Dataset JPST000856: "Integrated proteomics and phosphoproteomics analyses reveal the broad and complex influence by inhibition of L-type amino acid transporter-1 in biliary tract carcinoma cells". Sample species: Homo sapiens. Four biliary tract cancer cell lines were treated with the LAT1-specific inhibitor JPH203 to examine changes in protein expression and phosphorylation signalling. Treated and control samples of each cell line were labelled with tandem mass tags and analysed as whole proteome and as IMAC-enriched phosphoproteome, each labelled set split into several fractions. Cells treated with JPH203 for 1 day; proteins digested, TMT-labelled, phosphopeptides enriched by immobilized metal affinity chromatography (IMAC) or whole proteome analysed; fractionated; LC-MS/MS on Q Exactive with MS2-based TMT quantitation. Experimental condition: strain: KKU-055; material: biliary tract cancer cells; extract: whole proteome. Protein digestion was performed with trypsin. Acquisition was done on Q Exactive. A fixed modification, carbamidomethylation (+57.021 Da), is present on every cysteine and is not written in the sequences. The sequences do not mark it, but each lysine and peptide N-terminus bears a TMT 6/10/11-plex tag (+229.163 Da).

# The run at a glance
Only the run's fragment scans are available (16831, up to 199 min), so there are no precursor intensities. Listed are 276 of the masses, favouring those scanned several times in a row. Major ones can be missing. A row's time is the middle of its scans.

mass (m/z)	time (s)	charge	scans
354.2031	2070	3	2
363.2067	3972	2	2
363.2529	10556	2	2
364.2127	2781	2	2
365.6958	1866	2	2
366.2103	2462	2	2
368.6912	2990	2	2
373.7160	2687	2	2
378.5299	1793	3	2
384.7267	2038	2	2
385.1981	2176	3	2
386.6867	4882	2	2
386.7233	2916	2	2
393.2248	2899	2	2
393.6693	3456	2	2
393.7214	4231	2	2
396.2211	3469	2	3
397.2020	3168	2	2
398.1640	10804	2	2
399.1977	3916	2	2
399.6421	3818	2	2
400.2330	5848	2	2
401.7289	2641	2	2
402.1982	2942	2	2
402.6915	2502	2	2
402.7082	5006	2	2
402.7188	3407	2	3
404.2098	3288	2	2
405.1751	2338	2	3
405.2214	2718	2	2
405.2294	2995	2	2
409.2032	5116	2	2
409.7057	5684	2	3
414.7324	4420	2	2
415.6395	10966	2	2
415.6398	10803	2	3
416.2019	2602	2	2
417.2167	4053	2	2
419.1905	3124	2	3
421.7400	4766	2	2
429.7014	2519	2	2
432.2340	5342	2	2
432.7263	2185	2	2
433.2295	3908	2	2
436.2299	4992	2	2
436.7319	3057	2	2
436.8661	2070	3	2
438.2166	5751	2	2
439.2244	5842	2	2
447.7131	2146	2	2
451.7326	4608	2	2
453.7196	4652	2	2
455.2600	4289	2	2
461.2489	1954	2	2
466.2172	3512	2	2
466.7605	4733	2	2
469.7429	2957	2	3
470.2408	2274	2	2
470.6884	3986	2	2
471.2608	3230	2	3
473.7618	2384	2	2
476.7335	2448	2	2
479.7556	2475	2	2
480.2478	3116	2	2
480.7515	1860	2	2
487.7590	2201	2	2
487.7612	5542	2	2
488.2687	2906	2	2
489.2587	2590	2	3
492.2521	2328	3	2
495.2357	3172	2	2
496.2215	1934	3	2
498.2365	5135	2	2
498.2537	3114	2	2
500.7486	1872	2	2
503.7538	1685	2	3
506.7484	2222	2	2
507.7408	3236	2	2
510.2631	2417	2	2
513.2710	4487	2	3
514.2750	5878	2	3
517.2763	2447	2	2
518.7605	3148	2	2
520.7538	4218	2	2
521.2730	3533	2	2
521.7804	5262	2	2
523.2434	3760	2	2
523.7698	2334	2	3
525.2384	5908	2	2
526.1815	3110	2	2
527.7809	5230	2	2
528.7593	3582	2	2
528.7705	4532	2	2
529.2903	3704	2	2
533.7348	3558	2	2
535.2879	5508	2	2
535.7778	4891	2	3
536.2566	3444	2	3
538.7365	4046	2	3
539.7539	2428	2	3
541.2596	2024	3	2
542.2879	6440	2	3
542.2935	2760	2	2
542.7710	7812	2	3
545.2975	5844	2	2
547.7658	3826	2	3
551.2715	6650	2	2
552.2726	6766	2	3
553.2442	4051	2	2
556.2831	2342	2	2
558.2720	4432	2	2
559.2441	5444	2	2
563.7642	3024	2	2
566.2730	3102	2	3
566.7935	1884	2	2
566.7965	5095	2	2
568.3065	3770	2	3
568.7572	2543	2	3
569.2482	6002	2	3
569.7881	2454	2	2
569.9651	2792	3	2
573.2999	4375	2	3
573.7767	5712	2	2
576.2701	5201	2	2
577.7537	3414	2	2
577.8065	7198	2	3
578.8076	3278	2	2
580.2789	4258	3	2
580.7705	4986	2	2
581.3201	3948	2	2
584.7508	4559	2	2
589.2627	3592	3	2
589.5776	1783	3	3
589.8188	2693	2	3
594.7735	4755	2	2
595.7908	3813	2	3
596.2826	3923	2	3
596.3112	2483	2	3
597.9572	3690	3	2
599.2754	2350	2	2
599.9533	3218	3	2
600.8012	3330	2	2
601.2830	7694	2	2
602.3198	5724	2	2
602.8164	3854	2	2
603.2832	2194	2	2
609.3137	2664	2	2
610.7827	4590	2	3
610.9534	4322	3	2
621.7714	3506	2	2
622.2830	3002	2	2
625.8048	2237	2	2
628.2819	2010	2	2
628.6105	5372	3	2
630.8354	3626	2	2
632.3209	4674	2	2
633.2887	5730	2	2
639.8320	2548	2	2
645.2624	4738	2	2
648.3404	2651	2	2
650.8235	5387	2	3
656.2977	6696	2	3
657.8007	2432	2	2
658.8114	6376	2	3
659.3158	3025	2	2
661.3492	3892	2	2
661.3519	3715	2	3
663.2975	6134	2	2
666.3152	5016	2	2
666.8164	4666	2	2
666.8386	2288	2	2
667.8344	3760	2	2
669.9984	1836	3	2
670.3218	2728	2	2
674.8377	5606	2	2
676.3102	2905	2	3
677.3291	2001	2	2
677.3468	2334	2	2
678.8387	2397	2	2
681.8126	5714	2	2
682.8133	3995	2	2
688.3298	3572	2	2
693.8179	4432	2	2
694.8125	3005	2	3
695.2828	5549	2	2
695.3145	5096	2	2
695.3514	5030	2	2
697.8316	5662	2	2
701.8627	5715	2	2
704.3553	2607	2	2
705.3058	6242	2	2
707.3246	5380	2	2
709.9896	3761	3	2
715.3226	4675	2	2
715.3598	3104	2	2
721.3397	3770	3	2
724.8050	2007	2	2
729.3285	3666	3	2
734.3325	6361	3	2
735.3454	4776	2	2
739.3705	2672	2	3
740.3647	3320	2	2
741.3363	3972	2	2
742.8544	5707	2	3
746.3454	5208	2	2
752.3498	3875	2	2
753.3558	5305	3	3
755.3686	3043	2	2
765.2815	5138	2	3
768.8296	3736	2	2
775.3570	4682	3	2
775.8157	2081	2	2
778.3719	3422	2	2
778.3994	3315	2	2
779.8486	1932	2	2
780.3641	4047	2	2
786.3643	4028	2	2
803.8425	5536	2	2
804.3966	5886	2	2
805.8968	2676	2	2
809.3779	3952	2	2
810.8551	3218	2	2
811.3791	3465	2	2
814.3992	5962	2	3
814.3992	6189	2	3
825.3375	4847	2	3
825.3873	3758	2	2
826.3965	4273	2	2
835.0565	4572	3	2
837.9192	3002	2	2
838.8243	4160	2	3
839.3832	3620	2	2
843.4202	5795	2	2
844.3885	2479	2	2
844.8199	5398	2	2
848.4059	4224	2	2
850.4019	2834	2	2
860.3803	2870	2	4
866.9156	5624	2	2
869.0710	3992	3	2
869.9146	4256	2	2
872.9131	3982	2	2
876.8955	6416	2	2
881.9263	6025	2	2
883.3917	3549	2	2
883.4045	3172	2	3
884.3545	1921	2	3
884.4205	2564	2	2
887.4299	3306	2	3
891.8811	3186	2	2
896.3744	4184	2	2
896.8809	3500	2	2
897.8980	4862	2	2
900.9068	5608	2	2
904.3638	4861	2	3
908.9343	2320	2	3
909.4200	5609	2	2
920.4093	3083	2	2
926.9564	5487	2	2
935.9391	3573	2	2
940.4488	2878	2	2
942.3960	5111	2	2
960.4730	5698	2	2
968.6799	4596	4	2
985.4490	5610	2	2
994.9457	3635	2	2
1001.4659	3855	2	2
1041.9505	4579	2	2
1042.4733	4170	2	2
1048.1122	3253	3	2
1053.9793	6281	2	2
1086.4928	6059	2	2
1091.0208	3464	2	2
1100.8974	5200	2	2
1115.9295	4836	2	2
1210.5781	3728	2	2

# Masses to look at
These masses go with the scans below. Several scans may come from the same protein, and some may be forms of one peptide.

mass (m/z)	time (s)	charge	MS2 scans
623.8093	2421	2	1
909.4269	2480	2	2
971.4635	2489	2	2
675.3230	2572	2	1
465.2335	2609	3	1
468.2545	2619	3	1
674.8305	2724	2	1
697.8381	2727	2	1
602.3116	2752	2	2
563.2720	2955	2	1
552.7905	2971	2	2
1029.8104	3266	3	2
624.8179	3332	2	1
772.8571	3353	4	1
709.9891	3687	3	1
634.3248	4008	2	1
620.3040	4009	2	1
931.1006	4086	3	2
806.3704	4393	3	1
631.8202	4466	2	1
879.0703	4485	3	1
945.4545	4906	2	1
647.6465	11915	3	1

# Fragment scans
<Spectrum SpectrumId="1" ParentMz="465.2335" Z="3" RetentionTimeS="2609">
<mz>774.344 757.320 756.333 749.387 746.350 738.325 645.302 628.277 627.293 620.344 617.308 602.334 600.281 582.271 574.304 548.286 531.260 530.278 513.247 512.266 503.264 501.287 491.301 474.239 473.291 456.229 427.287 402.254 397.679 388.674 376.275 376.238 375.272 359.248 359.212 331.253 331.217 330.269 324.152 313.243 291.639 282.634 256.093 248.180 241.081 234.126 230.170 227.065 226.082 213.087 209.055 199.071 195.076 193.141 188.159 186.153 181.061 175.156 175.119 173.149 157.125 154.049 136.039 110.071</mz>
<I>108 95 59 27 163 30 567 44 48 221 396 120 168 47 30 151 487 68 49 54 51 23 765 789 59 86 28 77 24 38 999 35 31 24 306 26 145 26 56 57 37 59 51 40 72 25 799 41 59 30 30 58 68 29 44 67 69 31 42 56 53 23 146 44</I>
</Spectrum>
Plausible peptides: {"EDGNEEDK": "99%"}
Protein: Y-box-binding protein 1 (YBX1, P67809)
Peak identities: 230.170 tag ion | 331.217 a1 | 359.212 b1 | 359.248 y1-NH3 | 376.275 y1 | 456.229 b2-H2O | 473.291 y2-H2O | 474.239 b2 | 491.301 y2 | 503.264 a3 | 513.247 b3-H2O | 531.260 b3 | 602.334 y3-H2O | 617.308 a4 | 620.344 y3 | 627.293 b4-H2O | 628.277 b4-NH3 | 645.302 b4 | 746.350 a5 | 749.387 y4 | 756.333 b5-H2O | 757.320 b5-NH3 | 774.344 b5

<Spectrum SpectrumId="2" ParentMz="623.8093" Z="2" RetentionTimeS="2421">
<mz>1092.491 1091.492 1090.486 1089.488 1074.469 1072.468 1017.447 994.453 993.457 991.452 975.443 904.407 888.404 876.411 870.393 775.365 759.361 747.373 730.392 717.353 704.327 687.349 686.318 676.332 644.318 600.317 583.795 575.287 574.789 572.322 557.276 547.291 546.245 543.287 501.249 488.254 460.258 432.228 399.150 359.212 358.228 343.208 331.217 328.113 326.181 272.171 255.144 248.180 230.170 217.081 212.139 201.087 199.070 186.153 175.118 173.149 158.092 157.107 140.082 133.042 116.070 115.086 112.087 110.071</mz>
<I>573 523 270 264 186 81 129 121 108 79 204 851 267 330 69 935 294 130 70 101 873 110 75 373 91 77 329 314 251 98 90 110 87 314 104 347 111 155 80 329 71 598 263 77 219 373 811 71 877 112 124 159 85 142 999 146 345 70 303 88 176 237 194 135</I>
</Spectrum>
Plausible peptides: {"EESEAEAPR": "99%"}
Protein: Nestin (NES, P48681)
Peak identities: 112.087 imm R-NH3 | 157.107 y1-H2O | 158.092 y1-NH3 | 175.118 y1 | 199.070 int(ES-H2O) | 201.087 int(EA) | 217.081 int(ES) | 230.170 tag ion | 255.144 y2-NH3 | 272.171 y2 | 326.181 y3-NH3 | 331.217 a1 | 343.208 y3 | 359.212 b1 | 460.258 a2 | 488.254 b2 | 543.287 y5 | 547.291 a3 | 557.276 b3-H2O | 575.287 b3 | 676.332 a4 | 686.318 b4-H2O | 704.327 b4 | 747.373 a5 | 759.361 y7 | 775.365 b5 | 870.393 y8-H2O | 876.411 a6 | 888.404 y8 | 904.407 b6 | 975.443 b7

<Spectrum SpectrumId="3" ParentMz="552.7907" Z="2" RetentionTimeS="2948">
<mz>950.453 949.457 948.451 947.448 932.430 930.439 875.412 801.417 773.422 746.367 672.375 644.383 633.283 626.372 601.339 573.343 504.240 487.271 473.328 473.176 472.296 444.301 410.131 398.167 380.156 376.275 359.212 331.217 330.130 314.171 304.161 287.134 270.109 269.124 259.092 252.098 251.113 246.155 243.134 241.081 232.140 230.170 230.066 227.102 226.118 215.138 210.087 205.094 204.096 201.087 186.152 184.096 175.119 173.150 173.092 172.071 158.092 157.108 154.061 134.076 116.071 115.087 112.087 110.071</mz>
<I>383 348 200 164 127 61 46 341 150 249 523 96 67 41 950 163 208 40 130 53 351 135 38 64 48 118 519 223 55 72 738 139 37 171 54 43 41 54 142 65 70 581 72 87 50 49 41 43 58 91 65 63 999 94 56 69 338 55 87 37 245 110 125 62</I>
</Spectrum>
Plausible peptides: {"ELEAEER": "99%"}
Protein: Large ribosomal subunit protein mL64 (GADD45GIP1, Q8TAE8)
Peak identities: 112.087 imm R-NH3 | 157.108 y1-H2O | 158.092 y1-NH3 | 173.092 int(EA-CO) | 175.119 y1 | 201.087 int(EA) | 215.138 int(LE-CO) | 230.170 tag ion | 241.081 int(EE-H2O) | 243.134 int(LE) | 259.092 int(EE) | 287.134 y2-NH3 | 304.161 y2 | 314.171 int(LEA) | 330.130 int(EAE) | 331.217 a1 | 359.212 b1 | 444.301 a2 | 472.296 b2 | 504.240 y4 | 573.343 a3 | 601.339 b3 | 633.283 y5 | 644.383 a4 | 672.375 b4 | 746.367 y6 | 773.422 a5 | 801.417 b5

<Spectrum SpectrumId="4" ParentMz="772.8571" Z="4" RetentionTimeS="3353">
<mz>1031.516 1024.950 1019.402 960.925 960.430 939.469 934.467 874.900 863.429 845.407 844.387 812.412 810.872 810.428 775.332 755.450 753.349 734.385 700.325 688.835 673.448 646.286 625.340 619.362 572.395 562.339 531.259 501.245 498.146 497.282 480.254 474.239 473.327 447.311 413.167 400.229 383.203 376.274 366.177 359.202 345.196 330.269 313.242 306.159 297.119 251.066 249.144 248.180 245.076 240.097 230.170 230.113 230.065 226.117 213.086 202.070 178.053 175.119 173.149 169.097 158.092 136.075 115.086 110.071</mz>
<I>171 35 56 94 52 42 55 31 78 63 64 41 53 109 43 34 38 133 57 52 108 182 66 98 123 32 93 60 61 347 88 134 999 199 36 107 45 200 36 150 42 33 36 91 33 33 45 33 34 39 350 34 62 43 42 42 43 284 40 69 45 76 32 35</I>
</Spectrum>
Plausible peptides: {"EDGN[+0.9840]EEDKENQGDETQ[+0.9840]GQQPPQR": "40%", "EDGN[+0.9840]EEDKENQGDETQGQQPPQR isolated at M+1": "30%", "EDGN[+0.9840]EEDKEN[+0.9840]QGDETQGQQPPQR": "15%", "EDGN[+0.9840]EEDKENQGDETQGQ[+0.9840]QPPQR": "5%"}
Protein: Y-box-binding protein 1 (YBX1, P67809)
Peak identities for the leading candidate: 158.092 y1-NH3 | 175.119 y1 | 230.170 tag ion | 249.144 y4²⁺ | 383.203 y3-NH3 | 400.229 y3 | 474.239 b2 | 480.254 y4-NH3 | 497.282 y4 | 531.259 b3 | 625.340 y5 | 646.286 b4 | 688.835 b8²⁺ | 753.349 b9²⁺ | 775.332 b5 | 810.428 y7 | 939.469 y8 | 960.430 b13²⁺ | 960.925 b13²⁺ iso1 | 1019.402 b7 | 1024.950 b14²⁺

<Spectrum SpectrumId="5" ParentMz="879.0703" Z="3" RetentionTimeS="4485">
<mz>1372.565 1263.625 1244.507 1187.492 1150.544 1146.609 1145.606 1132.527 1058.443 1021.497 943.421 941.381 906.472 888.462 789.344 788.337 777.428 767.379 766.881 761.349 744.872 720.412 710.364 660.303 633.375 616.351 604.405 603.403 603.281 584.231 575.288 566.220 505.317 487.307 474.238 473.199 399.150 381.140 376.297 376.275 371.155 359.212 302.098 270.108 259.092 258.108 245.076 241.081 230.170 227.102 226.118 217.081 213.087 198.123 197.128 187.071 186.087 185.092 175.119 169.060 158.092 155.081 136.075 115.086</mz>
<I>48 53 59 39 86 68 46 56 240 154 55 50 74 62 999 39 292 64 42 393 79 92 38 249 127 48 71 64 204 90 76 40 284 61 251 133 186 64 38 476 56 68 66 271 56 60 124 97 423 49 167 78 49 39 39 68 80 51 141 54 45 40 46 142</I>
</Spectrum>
Plausible peptides: {"EDEGEPGDEGQLEDEGSQEK": "99%"}
Protein: Transcription elongation factor A protein-like 3 (TCEAL3, Q969E4)
Peak identities: 155.081 int(PG) | 158.092 int(GQ-CO) | 169.060 int(EG-H2O) | 186.087 int(GQ) | 187.071 int(EG) | 217.081 int(DE-CO) | 227.102 int(EP) | 230.170 tag ion | 245.076 int(DE) | 258.108 int(QE) | 270.108 int(PGD) | 302.098 int(DEG) | 359.212 b1 | 376.275 y1 | 399.150 int(EPGD) | 474.238 b2 | 487.307 y2-H2O | 505.317 y2 | 575.288 a3 | 584.231 int(PGDEGQ) | 603.281 b3 | 616.351 y3-NH3 | 633.375 y3 | 660.303 b4 | 720.412 y4 | 761.349 a5 | 777.428 y5 | 789.344 b5 | 888.462 y6-H2O | 906.472 y6 | 943.421 b7 | 1021.497 y7 | 1058.443 b8 | 1132.527 y8-H2O | 1150.544 y8 | 1187.492 b9 | 1244.507 b10 | 1263.625 y9 | 1372.565 b11

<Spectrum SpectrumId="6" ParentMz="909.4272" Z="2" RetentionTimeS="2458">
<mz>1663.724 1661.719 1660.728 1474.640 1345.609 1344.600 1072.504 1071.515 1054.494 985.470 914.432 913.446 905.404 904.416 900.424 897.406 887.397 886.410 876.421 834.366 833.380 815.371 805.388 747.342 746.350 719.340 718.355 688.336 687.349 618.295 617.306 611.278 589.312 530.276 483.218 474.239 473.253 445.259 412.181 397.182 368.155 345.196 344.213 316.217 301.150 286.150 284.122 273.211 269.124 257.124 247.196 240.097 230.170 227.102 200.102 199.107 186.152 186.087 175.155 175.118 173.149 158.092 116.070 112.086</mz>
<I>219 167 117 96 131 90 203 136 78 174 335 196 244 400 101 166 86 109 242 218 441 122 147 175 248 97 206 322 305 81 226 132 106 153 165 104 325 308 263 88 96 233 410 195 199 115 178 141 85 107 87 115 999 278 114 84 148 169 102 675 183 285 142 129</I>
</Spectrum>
Plausible peptides: {"NEGSESAPEGQAQ[+0.9840]QR": "55%", "NEGSESAPEGQ[+0.9840]AQQR": "25%", "NEGSESAPEGQAQQ[+0.9840]R": "20%"}
These differ only in where the modification sits.
Protein: Y-box-binding protein 1 (YBX1, P67809)
Peak identities for the leading candidate: 112.086 imm R-NH3 | 158.092 y1-NH3 | 175.118 y1 | 186.087 int(GQ) | 199.107 int(PE-CO) | 200.102 int(QA) | 227.102 int(PE) | 230.170 tag ion | 257.124 int(GQA) | 284.122 int(PEG) | 286.150 y2-NH3 | 316.217 a1 | 344.213 b1 | 412.181 int(PEGQ) | 445.259 a2 | 473.253 b2 | 483.218 int(PEGQA) | 530.276 b3 | 589.312 a4 | 617.306 b4 | 688.336 y6 | 718.355 a5 | 746.350 b5 | 805.388 a6 | 815.371 b6-H2O | 833.380 b6 | 876.421 a7 | 886.410 b7-H2O | 887.397 b7-NH3 | 897.406 y8-NH3 | 900.424 precursor-H2O²⁺ | 904.416 b7 | 914.432 y8 | 985.470 y9 | 1054.494 y10-H2O | 1072.504 y10 | 1345.609 y13 | 1474.640 y14

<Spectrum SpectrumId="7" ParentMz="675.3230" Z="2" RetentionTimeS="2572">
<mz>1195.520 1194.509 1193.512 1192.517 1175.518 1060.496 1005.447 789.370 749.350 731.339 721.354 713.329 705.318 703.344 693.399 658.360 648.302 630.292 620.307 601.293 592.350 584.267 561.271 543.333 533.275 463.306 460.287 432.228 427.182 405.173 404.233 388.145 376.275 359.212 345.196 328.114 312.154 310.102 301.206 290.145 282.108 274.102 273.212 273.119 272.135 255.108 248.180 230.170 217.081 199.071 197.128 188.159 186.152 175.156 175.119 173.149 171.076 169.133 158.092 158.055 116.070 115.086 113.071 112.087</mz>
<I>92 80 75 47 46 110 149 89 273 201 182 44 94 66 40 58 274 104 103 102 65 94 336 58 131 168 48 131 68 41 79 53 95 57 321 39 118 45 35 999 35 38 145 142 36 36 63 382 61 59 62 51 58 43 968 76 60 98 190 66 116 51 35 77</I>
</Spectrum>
Plausible peptides: {"DSESTPVDDR": "99%"}
Protein: Probable ATP-dependent RNA helicase DDX20 (DDX20, Q9UHI6)
Peak identities: 112.087 imm R-NH3 | 158.092 y1-NH3 | 169.133 int(PV-CO) | 175.119 y1 | 197.128 int(PV) | 199.071 int(SE-H2O) | 217.081 int(SE) | 230.170 tag ion | 272.135 y2-H2O | 273.119 y2-NH3 | 290.145 y2 | 312.154 int(PVD) | 345.196 b1 | 388.145 y3-NH3 | 404.233 a2 | 405.173 y3 | 427.182 int(PVDD) | 432.228 b2 | 533.275 a3 | 561.271 b3 | 584.267 y5-NH3 | 601.293 y5 | 620.307 a4 | 630.292 b4-H2O | 648.302 b4 | 721.354 a5 | 731.339 b5-H2O | 749.350 b5 | 789.370 y7 | 1005.447 y9 | 1060.496 b8 | 1175.518 b9

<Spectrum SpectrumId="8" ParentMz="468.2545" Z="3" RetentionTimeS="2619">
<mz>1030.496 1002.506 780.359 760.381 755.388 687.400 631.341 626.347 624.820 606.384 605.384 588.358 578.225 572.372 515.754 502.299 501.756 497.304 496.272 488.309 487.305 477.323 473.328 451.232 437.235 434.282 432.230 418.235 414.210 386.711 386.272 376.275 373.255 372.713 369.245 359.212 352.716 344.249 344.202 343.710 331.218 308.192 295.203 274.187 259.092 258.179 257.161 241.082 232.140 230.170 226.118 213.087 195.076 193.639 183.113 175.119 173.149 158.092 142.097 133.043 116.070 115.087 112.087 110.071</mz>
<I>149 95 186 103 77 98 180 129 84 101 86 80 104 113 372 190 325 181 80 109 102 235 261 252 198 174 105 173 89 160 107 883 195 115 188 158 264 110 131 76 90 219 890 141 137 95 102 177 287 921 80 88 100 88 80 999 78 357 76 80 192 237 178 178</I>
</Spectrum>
Plausible peptides: {"RQEEEEVVR": "99%"}
Protein: YTH domain-containing family protein 1 (YTHDF1, Q9BYJ9)
Peak identities: 112.087 imm R-NH3 | 158.092 y1-NH3 | 175.119 y1 | 193.639 b1²⁺ | 230.170 tag ion | 257.161 y2-NH3 | 274.187 y2 | 373.255 y3 | 386.272 b1 | 386.711 b4²⁺ | 451.232 b5²⁺ | 497.304 b2-NH3 | 502.299 y4 | 515.754 b6²⁺ | 626.347 b3-NH3 | 631.341 y5 | 755.388 b4-NH3 | 760.381 y6 | 1002.506 a6 | 1030.496 b6

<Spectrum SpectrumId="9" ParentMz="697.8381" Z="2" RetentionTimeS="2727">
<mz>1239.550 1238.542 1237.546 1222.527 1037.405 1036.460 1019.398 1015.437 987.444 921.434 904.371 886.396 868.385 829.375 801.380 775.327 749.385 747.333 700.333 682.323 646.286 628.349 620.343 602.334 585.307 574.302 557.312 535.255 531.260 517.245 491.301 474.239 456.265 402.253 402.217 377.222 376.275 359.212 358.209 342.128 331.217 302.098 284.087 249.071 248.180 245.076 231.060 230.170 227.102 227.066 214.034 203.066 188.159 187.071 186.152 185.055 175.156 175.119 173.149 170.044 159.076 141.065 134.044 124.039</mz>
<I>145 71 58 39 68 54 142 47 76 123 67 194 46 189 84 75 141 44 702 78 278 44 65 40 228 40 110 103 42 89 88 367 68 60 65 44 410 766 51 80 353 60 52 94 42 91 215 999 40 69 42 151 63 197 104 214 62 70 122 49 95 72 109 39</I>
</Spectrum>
Relative to scan 1, the neutral mass is about 0.98 Da heavier. Recurring here: that scan's b1, b2, b3, y1, y2, y3 and y4. Shifted by that mass: that scan's b4 to 646.286, b5 to 775.327.
Plausible peptides: {"EDGN[+0.9840]EEDK": "99%"}
Protein: Y-box-binding protein 1 (YBX1, P67809)
Peak identities: 230.170 tag ion | 284.087 int(GN[+0.9840]E-H2O) | 302.098 int(GN[+0.9840]E) | 331.217 a1 | 359.212 b1 | 376.275 y1 | 474.239 b2 | 491.301 y2 | 531.260 b3 | 602.334 y3-H2O | 620.343 y3 | 646.286 b4 | 747.333 a5 | 749.385 y4 | 775.327 b5 | 904.371 b6 | 921.434 y6 | 1019.398 b7 | 1036.460 y7

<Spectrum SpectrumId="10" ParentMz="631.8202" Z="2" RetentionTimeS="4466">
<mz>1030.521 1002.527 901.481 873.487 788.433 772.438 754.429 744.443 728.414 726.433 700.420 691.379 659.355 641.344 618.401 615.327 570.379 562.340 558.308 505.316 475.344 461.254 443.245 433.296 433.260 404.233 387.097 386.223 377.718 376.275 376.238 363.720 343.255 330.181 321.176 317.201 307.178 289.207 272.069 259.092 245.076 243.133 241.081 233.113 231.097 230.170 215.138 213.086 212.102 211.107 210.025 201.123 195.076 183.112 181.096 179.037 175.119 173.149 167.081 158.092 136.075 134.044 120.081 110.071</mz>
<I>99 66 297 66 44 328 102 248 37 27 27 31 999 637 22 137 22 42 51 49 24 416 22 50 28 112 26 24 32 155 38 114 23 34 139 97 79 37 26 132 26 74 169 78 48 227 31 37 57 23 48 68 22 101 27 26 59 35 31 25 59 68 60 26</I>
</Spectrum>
Plausible peptides: {"SSGPTIEEVD": "99%"}
Protein: Heat shock cognate 71 kDa protein (HSPA8, P11142)
Peak identities: 134.044 y1 | 215.138 int(TI) | 230.170 tag ion | 231.097 int(EE-CO) | 233.113 y2 | 241.081 int(EE-H2O) | 243.133 int(IE) | 259.092 int(EE) | 289.207 a1 | 317.201 b1 | 376.238 a2 | 386.223 b2-H2O | 404.233 b2 | 433.260 a3 | 443.245 b3-H2O | 461.254 b3 | 558.308 b4 | 641.344 b5-H2O | 659.355 b5 | 744.443 a6 | 754.429 b6-H2O | 772.438 b6 | 873.487 a7 | 901.481 b7 | 1002.527 a8 | 1030.521 b8

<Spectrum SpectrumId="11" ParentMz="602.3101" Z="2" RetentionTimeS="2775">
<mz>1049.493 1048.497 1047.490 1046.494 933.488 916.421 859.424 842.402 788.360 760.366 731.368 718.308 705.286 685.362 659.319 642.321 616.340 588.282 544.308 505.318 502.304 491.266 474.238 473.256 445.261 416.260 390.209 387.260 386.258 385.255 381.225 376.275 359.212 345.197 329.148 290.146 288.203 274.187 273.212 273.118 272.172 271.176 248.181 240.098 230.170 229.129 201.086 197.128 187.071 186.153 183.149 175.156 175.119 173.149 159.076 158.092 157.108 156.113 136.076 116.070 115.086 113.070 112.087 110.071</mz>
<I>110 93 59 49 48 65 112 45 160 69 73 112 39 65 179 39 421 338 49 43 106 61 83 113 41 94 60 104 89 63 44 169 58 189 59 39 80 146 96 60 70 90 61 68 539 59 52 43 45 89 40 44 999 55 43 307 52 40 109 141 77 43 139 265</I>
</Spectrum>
Plausible peptides: {"DQN[+0.9840]AEQIR": "99%"}
Protein: Translocation protein SEC63 homolog (SEC63, Q9UGP8)
Peak identities: 112.087 imm R-NH3 | 157.108 y1-H2O | 158.092 y1-NH3 | 159.076 int(N[+0.9840]A-CO) | 175.119 y1 | 187.071 int(N[+0.9840]A) | 201.086 int(AE) | 230.170 tag ion | 271.176 y2-NH3 | 288.203 y2 | 329.148 int(AEQ) | 345.197 b1 | 416.260 y3 | 445.261 a2 | 473.256 b2 | 588.282 b3 | 616.340 y5 | 659.319 b4 | 731.368 y6 | 760.366 a5 | 788.360 b5 | 842.402 y7-NH3 | 859.424 y7 | 916.421 b6

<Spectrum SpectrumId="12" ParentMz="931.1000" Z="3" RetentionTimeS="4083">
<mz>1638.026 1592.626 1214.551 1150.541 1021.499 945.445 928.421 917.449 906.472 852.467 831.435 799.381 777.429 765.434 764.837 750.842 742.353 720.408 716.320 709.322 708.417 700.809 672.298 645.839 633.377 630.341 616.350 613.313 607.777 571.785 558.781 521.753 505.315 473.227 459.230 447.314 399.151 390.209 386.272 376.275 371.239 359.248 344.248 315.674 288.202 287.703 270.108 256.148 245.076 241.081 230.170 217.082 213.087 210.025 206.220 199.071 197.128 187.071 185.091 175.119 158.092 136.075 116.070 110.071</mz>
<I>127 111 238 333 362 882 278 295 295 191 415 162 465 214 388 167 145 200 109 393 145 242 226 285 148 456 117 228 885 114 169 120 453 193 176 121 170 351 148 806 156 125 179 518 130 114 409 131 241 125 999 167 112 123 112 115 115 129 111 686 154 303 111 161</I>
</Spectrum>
Against scan 5, the neutral mass is about 156.09 Da heavier. Recurring here: scan 5's y1, y2, y3, y4, y5, y6, y7 and y8. Shifted by that mass: scan 5's b2 to 630.341 (b3 here), b5 to 945.445 (b6 here), b8 to 1214.551 (b9 here).
Plausible peptides: {"REDEGEPGDEGQLEDEGSQEK": "99%"}
Protein: Transcription elongation factor A protein-like 3 (TCEAL3, Q969E4)
Peak identities: 187.071 int(EG) | 217.082 int(ED-CO) | 230.170 tag ion | 245.076 int(ED) | 270.108 int(PGD) | 315.674 b3²⁺ | 359.248 y1-NH3 | 376.275 y1 | 386.272 b1 | 399.151 int(EPGD) | 473.227 b6²⁺ | 505.315 y2 | 521.753 b7²⁺ | 607.777 b9²⁺ | 613.313 b3-NH3 | 616.350 y3-NH3 | 630.341 b3 | 633.377 y3 | 672.298 b10²⁺ | 700.809 b11²⁺ | 720.408 y4 | 742.353 b4-NH3 | 764.837 b12²⁺ | 777.429 y5 | 799.381 b5-NH3 | 906.472 y6 | 917.449 a6 | 928.421 b6-NH3 | 945.445 b6 | 1021.499 y7 | 1150.541 y8 | 1214.551 b9

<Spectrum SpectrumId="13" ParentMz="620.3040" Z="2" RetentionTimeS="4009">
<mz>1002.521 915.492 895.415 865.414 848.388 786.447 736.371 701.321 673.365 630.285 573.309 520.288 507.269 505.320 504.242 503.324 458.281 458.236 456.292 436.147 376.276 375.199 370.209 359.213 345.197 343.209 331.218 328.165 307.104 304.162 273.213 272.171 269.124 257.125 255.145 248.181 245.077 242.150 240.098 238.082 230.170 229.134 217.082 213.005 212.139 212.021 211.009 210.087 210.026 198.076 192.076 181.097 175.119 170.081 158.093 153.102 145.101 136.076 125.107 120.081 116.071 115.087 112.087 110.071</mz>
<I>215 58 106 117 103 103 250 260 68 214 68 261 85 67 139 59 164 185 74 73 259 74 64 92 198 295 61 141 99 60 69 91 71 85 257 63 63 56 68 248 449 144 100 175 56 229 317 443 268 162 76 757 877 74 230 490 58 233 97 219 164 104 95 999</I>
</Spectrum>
Plausible peptides: {"DLYDEAER": "80%", "other": "20%"}
Protein: Zinc finger protein 397 (ZNF397, Q8NF99), if the peptide is right
Peak identities: 112.087 imm R-NH3 | 136.076 imm Y | 158.093 y1-NH3 | 175.119 y1 | 230.170 tag ion | 304.162 y2 | 345.197 b1 | 375.199 y3 | 458.281 b2 | 504.242 y4 | 736.371 b4 | 865.414 b5 | 895.415 y7

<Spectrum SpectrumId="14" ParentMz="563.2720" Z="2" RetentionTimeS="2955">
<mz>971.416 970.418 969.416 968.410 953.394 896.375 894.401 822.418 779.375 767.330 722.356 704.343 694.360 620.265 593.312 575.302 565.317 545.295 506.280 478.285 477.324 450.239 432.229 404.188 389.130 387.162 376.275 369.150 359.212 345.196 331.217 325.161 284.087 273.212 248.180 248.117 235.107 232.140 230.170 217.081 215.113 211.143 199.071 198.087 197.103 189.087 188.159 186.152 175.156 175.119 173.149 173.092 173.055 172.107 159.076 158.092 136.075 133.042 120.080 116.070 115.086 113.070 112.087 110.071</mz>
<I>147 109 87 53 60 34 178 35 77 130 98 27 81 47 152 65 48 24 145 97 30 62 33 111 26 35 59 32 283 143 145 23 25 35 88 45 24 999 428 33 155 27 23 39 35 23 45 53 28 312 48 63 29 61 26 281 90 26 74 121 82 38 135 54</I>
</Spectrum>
Plausible peptides: {"EFSEGDGR": "99%"}
Protein: pre-mRNA 3' end processing protein WDR33 (WDR33, Q9C0J8)
Peak identities: 112.087 imm R-NH3 | 120.080 imm F | 158.092 y1-NH3 | 173.055 int(GD) | 175.119 y1 | 189.087 int(SE-CO) | 199.071 int(SE-H2O) | 215.113 y2-NH3 | 217.081 int(SE) | 230.170 tag ion | 232.140 y2 | 235.107 int(FS) | 331.217 a1 | 359.212 b1 | 387.162 y4-NH3 | 389.130 int(SEGD) | 404.188 y4 | 478.285 a2 | 506.280 b2 | 565.317 a3 | 575.302 b3-H2O | 593.312 b3 | 620.265 y6 | 694.360 a4 | 704.343 b4-H2O | 722.356 b4 | 767.330 y7 | 779.375 b5 | 894.401 b6

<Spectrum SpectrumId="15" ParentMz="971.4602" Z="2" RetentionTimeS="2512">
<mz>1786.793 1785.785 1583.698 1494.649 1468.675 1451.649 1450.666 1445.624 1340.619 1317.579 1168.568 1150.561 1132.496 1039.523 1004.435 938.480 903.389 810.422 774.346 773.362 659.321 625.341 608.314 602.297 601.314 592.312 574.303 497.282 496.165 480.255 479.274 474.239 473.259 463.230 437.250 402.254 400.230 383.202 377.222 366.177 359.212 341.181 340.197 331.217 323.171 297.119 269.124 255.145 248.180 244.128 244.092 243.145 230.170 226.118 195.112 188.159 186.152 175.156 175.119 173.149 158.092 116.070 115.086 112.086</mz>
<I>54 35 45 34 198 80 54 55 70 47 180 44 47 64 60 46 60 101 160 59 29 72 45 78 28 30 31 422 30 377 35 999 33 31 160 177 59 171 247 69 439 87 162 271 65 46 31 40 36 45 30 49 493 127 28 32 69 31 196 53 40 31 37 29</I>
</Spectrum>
Plausible peptides: {"EN[+0.9840]QGDETQGQQPPQR": "99%"}
Protein: Y-box-binding protein 1 (YBX1, P67809)
Peak identities: 112.086 imm R-NH3 | 158.092 y1-NH3 | 175.119 y1 | 195.112 int(PP) | 226.118 int(QP) | 230.170 tag ion | 244.092 int(N[+0.9840]Q) | 323.171 int(QPP) | 331.217 a1 | 359.212 b1 | 383.202 y3-NH3 | 400.230 y3 | 474.239 b2 | 479.274 y4-H2O | 480.255 y4-NH3 | 497.282 y4 | 574.303 a3 | 602.297 b3 | 608.314 y5-NH3 | 625.341 y5 | 659.321 b4 | 774.346 b5 | 810.422 y7 | 903.389 b6 | 938.480 y8 | 1004.435 b7 | 1039.523 y9 | 1132.496 b8 | 1150.561 y10-H2O | 1168.568 y10 | 1317.579 b10 | 1340.619 y12 | 1445.624 b11 | 1450.666 y13-H2O | 1451.649 y13-NH3 | 1468.675 y13 | 1583.698 y14

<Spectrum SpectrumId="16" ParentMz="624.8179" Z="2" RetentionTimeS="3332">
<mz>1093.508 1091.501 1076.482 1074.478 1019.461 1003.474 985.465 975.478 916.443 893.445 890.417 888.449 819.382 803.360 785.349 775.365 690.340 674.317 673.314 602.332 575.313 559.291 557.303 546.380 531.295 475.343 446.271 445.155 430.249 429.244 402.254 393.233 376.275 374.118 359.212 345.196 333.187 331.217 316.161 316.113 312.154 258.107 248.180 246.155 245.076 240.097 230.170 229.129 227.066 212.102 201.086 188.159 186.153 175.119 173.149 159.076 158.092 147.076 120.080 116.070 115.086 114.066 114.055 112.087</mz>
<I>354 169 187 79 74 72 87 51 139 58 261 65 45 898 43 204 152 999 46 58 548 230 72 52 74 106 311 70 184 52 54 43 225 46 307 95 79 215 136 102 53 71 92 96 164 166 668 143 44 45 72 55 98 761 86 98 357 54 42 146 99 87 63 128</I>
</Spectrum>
Plausible peptides: {"EAEDELSAR": "99%"}
Protein: Lon protease homolog, mitochondrial (LONP1, P36776)
Peak identities: 112.087 imm R-NH3 | 158.092 y1-NH3 | 159.076 int(SA) | 175.119 y1 | 201.086 int(AE) | 227.066 int(ED-H2O) | 229.129 y2-NH3 | 230.170 tag ion | 245.076 int(ED) | 246.155 y2 | 316.113 int(AED) | 316.161 y3-NH3 | 331.217 a1 | 333.187 y3 | 359.212 b1 | 374.118 int(EDE) | 402.254 a2 | 429.244 y4-NH3 | 430.249 b2 | 445.155 int(AEDE) | 446.271 y4 | 531.295 a3 | 557.303 y5-H2O | 559.291 b3 | 575.313 y5 | 673.314 y6-NH3 | 674.317 b4 | 690.340 y6 | 775.365 a5 | 785.349 b5-H2O | 803.360 b5 | 819.382 y7 | 888.449 a6 | 890.417 y8 | 916.443 b6 | 975.478 a7 | 985.465 b7-H2O | 1003.474 b7

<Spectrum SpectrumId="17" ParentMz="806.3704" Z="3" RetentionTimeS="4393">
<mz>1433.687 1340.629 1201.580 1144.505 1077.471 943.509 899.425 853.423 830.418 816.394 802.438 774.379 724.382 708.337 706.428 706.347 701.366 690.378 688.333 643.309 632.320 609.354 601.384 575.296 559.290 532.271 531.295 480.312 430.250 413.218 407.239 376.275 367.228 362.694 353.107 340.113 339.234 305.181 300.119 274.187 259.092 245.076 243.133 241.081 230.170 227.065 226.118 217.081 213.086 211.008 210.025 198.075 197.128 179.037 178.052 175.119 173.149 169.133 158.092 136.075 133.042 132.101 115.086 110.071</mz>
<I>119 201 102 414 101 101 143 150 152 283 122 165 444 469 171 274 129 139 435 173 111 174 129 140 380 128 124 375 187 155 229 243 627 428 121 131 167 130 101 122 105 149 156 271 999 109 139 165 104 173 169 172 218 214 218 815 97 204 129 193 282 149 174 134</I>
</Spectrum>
Plausible peptides: {"AEEEQTCPVPQEEEEEVR": "99%"}
Protein: Adiponectin receptor protein 1 (ADIPOR1, Q96A54)
Peak identities: 133.042 imm C(cam) | 158.092 y1-NH3 | 175.119 y1 | 230.170 tag ion | 274.187 y2 | 430.250 b2 | 531.295 a3 | 532.271 y4 | 559.290 b3 | 643.309 y5-H2O | 688.333 b4 | 816.394 b5 | 899.425 b6-H2O | 1077.471 b7 | 1144.505 y9 | 1340.629 y11

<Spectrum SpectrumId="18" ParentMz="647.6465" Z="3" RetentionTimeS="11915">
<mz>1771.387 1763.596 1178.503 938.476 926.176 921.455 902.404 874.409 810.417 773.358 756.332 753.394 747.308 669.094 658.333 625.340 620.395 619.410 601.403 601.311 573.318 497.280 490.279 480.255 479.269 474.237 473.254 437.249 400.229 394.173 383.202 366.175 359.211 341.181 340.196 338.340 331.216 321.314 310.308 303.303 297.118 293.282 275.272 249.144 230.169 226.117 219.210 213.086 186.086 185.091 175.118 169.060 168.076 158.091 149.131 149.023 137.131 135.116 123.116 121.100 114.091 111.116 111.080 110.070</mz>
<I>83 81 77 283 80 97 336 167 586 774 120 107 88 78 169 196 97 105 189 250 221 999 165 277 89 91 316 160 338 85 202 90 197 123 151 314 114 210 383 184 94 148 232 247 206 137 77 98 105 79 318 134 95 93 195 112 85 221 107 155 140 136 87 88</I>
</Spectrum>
Compared with scan 15, the neutral mass is about 0.99 Da lighter. The peaks in common include that scan's b1, y1, y3, y4, y5, y7 and y8. Moved by the same mass: that scan's b2 to 473.254, b3 to 601.311, b4 to 658.333, b5 to 773.358, b6 to 902.404.
Plausible peptides: {"ENQGDETQGQQPPQR": "99%"}
Protein: Y-box-binding protein 1 (YBX1, P67809)
Peak identities: 158.091 y1-NH3 | 175.118 y1 | 186.086 int(QG) | 226.117 int(QP) | 230.169 tag ion | 249.144 y4²⁺ | 331.216 a1 | 359.211 b1 | 383.202 y3-NH3 | 400.229 y3 | 473.254 b2 | 479.269 y4-H2O | 480.255 y4-NH3 | 497.280 y4 | 573.318 a3 | 601.311 b3 | 625.340 y5 | 658.333 b4 | 753.394 y6 | 756.332 b5-NH3 | 773.358 b5 | 810.417 y7 | 874.409 a6 | 902.404 b6 | 921.455 y8-NH3 | 938.476 y8

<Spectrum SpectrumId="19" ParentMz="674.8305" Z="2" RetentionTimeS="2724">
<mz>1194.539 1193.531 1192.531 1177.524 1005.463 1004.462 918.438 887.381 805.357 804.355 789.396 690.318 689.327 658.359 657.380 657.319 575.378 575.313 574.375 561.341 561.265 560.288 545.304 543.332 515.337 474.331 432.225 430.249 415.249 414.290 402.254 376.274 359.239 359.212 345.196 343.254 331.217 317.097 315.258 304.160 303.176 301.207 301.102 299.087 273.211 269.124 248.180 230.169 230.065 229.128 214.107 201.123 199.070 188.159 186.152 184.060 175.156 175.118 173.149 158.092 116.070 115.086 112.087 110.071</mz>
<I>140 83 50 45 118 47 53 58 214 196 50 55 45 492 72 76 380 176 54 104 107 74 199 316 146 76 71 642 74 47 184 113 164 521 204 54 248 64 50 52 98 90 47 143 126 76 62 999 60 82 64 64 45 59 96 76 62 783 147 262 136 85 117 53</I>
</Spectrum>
Plausible peptides: {"DSQEDLQER": "99%"}
Protein: Transcription elongation factor A protein-like 3 (TCEAL3, Q969E4) (or a close relative)
Peak identities: 112.087 imm R-NH3 | 158.092 y1-NH3 | 175.118 y1 | 230.169 tag ion | 304.160 y2 | 345.196 b1 | 432.225 b2 | 545.304 y4 | 560.288 b3 | 689.327 b4 | 804.355 b5 | 1004.462 y8

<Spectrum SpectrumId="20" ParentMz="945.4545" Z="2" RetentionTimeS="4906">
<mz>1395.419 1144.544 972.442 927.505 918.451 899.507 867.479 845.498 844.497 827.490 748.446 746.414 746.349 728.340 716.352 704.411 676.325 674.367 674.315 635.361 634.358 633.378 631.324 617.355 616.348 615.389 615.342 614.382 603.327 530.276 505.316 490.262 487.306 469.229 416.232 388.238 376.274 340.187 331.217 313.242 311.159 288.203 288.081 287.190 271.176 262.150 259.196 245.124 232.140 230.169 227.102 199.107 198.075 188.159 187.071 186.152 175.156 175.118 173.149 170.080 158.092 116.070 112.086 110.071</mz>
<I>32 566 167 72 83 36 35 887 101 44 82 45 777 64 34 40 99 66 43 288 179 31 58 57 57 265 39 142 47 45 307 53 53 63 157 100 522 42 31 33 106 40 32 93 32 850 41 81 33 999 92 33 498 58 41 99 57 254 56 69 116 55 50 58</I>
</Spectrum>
Plausible peptides: {"GEGGTDPELEGELDSR": "99%"}
Protein: Anaphase-promoting complex subunit 2 (ANAPC2, Q9UJX6)
Peak identities: 112.086 imm R-NH3 | 158.092 y1-NH3 | 175.118 y1 | 230.169 tag ion | 245.124 y2-NH3 | 259.196 a1 | 262.150 y2 | 287.190 b1 | 340.187 int(PEL) | 388.238 a2 | 416.232 b2 | 469.229 int(PELE) | 490.262 y4 | 530.276 b4 | 603.327 a5 | 631.324 b5 | 676.325 y6 | 728.340 b6-H2O | 746.349 b6 | 918.451 y8 | 972.442 b8 | 1144.544 y10

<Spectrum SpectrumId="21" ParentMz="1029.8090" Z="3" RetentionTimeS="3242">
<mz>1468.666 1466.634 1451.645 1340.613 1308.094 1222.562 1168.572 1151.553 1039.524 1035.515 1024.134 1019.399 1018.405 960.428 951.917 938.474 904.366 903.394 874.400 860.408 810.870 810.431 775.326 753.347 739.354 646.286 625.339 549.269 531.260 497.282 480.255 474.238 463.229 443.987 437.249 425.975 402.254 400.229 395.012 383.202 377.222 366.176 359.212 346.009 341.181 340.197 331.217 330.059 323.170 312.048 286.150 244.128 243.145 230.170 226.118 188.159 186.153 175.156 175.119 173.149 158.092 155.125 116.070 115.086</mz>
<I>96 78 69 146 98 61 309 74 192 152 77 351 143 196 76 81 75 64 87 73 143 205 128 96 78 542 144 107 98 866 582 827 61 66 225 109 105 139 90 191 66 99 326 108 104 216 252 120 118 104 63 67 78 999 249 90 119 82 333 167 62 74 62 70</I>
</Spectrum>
Against scan 15, this peptide measures about 1145.50 Da heavier. Shared peaks include that scan's y3, y4, y5, y8, y9, y10, y12 and y13.
Plausible peptides: {"EDGN[+0.9840]EEDKENQGDETQGQQPPQR": "99%"}
Protein: Y-box-binding protein 1 (YBX1, P67809)
Peak identities: 158.092 y1-NH3 | 175.119 y1 | 226.118 int(QP) | 230.170 tag ion | 286.150 y2-NH3 | 323.170 int(QPP) | 331.217 a1 | 359.212 b1 | 383.202 y3-NH3 | 400.229 y3 | 474.238 b2 | 480.255 y4-NH3 | 497.282 y4 | 531.260 b3 | 625.339 y5 | 646.286 b4 | 753.347 b9²⁺ | 775.326 b5 | 874.400 b11²⁺ | 904.366 b6 | 938.474 y8 | 951.917 b13-NH3²⁺ | 960.428 b13²⁺ | 1019.399 b7 | 1024.134 precursor-NH3³⁺ | 1039.524 y9 | 1168.572 y10 | 1340.613 y12 | 1451.645 y13-NH3 | 1468.666 y13

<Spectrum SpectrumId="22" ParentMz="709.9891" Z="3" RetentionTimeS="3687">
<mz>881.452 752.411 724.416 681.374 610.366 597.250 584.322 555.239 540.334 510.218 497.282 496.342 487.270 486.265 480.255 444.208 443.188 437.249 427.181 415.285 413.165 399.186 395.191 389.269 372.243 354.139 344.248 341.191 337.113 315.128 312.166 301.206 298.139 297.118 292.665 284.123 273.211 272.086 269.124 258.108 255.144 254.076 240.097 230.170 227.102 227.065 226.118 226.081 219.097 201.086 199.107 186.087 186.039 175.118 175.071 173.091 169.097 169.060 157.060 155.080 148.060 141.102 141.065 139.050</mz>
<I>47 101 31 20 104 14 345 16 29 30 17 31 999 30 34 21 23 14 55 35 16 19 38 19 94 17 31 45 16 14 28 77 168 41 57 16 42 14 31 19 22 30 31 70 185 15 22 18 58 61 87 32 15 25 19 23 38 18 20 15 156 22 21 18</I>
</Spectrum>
Plausible peptides: {"AADPPAEN[+0.9840]SSAPEAEQGGAE": "65%", "AADPPAENSSAPEAEQ[+0.9840]GGAE": "10%", "other": "25%"}
These differ only in where the modification sits.
Protein: Y-box-binding protein 1 (YBX1, P67809), if the peptide is right
Peak identities for the leading candidate: 141.102 int(PA-CO) | 148.060 y1 | 157.060 int(SS-H2O) | 169.097 int(PA) | 175.071 int(SS) | 186.087 int(QG) | 199.107 int(PE-CO) | 201.086 y2-H2O | 219.097 y2 | 227.102 int(PE) | 230.170 tag ion | 258.108 y3-H2O | 273.211 a1 | 284.123 int(ADP) | 298.139 int(PAE) | 301.206 b1 | 315.128 y4-H2O | 344.248 a2 | 372.243 b2 | 395.191 int(PPAE) | 413.165 int(PAEN[+0.9840]) | 427.181 int(PEAE) | 443.188 y5-H2O | 487.270 b3 | 510.218 int(PPAEN[+0.9840]) | 555.239 int(PEAEQ) | 584.322 b4 | 597.250 int(PPAEN[+0.9840]S) | 681.374 b5 | 724.416 a6 | 752.411 b6 | 881.452 b7

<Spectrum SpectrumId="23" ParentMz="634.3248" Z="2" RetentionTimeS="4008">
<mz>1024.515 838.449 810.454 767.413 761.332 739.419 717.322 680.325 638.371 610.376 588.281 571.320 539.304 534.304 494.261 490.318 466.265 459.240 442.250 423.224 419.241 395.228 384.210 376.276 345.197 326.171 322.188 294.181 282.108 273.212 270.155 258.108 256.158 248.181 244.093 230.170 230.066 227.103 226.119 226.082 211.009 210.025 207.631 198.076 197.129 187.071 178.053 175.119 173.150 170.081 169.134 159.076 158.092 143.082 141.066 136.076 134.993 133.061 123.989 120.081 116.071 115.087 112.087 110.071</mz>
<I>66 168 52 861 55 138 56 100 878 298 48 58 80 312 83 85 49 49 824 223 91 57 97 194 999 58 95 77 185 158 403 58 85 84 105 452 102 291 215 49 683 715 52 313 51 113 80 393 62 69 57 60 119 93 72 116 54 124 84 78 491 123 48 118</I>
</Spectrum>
Plausible peptides: {"DPPVEAADQP": "90%"}
Protein: Testis-expressed protein 2 (TEX2, Q8IWB9)
Peak identities: 116.071 y1 | 226.119 y2-H2O | 227.103 y2-NH3 | 230.170 tag ion | 258.108 int(AAD) | 294.181 int(PPV) | 326.171 int(PVE) | 345.197 b1 | 423.224 int(PPVE) | 442.250 b2 | 494.261 int(PPVEA) | 539.304 b3 | 610.376 a4 | 638.371 b4 | 739.419 a5 | 767.413 b5 | 810.454 a6 | 838.449 b6 | 1024.515 b8

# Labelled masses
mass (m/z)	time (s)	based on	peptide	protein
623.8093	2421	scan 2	EESEAEAPR	NES
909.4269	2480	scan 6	NEGSESAPEGQAQ[+0.9840]QR (site uncertain)	YBX1
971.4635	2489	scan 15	EN[+0.9840]QGDETQGQQPPQR	YBX1
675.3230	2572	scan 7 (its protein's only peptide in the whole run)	DSESTPVDDR	DDX20 (rests on one peptide)
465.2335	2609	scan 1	EDGNEEDK	YBX1
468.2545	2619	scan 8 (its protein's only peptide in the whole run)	RQEEEEVVR	YTHDF1 (rests on one peptide)
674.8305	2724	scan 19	DSQEDLQER	TCEAL3 (or a close relative)
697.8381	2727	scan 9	EDGN[+0.9840]EEDK	YBX1
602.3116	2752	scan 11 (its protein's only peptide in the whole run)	DQN[+0.9840]AEQIR	SEC63 (rests on one peptide)
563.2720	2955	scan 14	EFSEGDGR	WDR33
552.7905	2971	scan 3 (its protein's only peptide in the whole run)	ELEAEER	GADD45GIP1 (rests on one peptide)
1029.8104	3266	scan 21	EDGN[+0.9840]EEDKENQGDETQGQQPPQR	YBX1
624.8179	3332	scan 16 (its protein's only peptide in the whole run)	EAEDELSAR	LONP1 (rests on one peptide)
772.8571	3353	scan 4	EDGN[+0.9840]EEDKENQGDETQ[+0.9840]GQQPPQR (modification uncertain)	YBX1
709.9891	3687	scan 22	AADPPAEN[+0.9840]SSAPEAEQGGAE (uncertain)	YBX1, if the peptide is right
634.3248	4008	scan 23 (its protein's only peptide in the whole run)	DPPVEAADQP	TEX2 (rests on one peptide)
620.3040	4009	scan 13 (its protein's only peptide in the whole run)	DLYDEAER (uncertain)	ZNF397, if the peptide is right (rests on one peptide)
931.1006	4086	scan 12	REDEGEPGDEGQLEDEGSQEK	TCEAL3
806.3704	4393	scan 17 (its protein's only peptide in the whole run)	AEEEQTCPVPQEEEEEVR	ADIPOR1 (rests on one peptide)
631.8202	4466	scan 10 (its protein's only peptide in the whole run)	SSGPTIEEVD	HSPA8 (rests on one peptide)
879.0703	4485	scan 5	EDEGEPGDEGQLEDEGSQEK	TCEAL3
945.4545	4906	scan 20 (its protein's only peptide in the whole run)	GEGGTDPELEGELDSR	ANAPC2 (rests on one peptide)
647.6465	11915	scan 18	ENQGDETQGQQPPQR	YBX1

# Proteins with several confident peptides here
- Scans 1, 4, 6, 9, 15, 18 and 21: 4 peptides of Y-box-binding protein 1 (YBX1, P67809). These scans cover residues 171-185 and 257-279 of its 324 residues. Scan 22 may belong here too.
- Scans 5, 12 and 19: 3 peptides of Transcription elongation factor A protein-like 3 (TCEAL3, Q969E4). These scans cover residues 48-68 and 124-132 of its 200 residues. 1 of the peptides could also come from a close relative.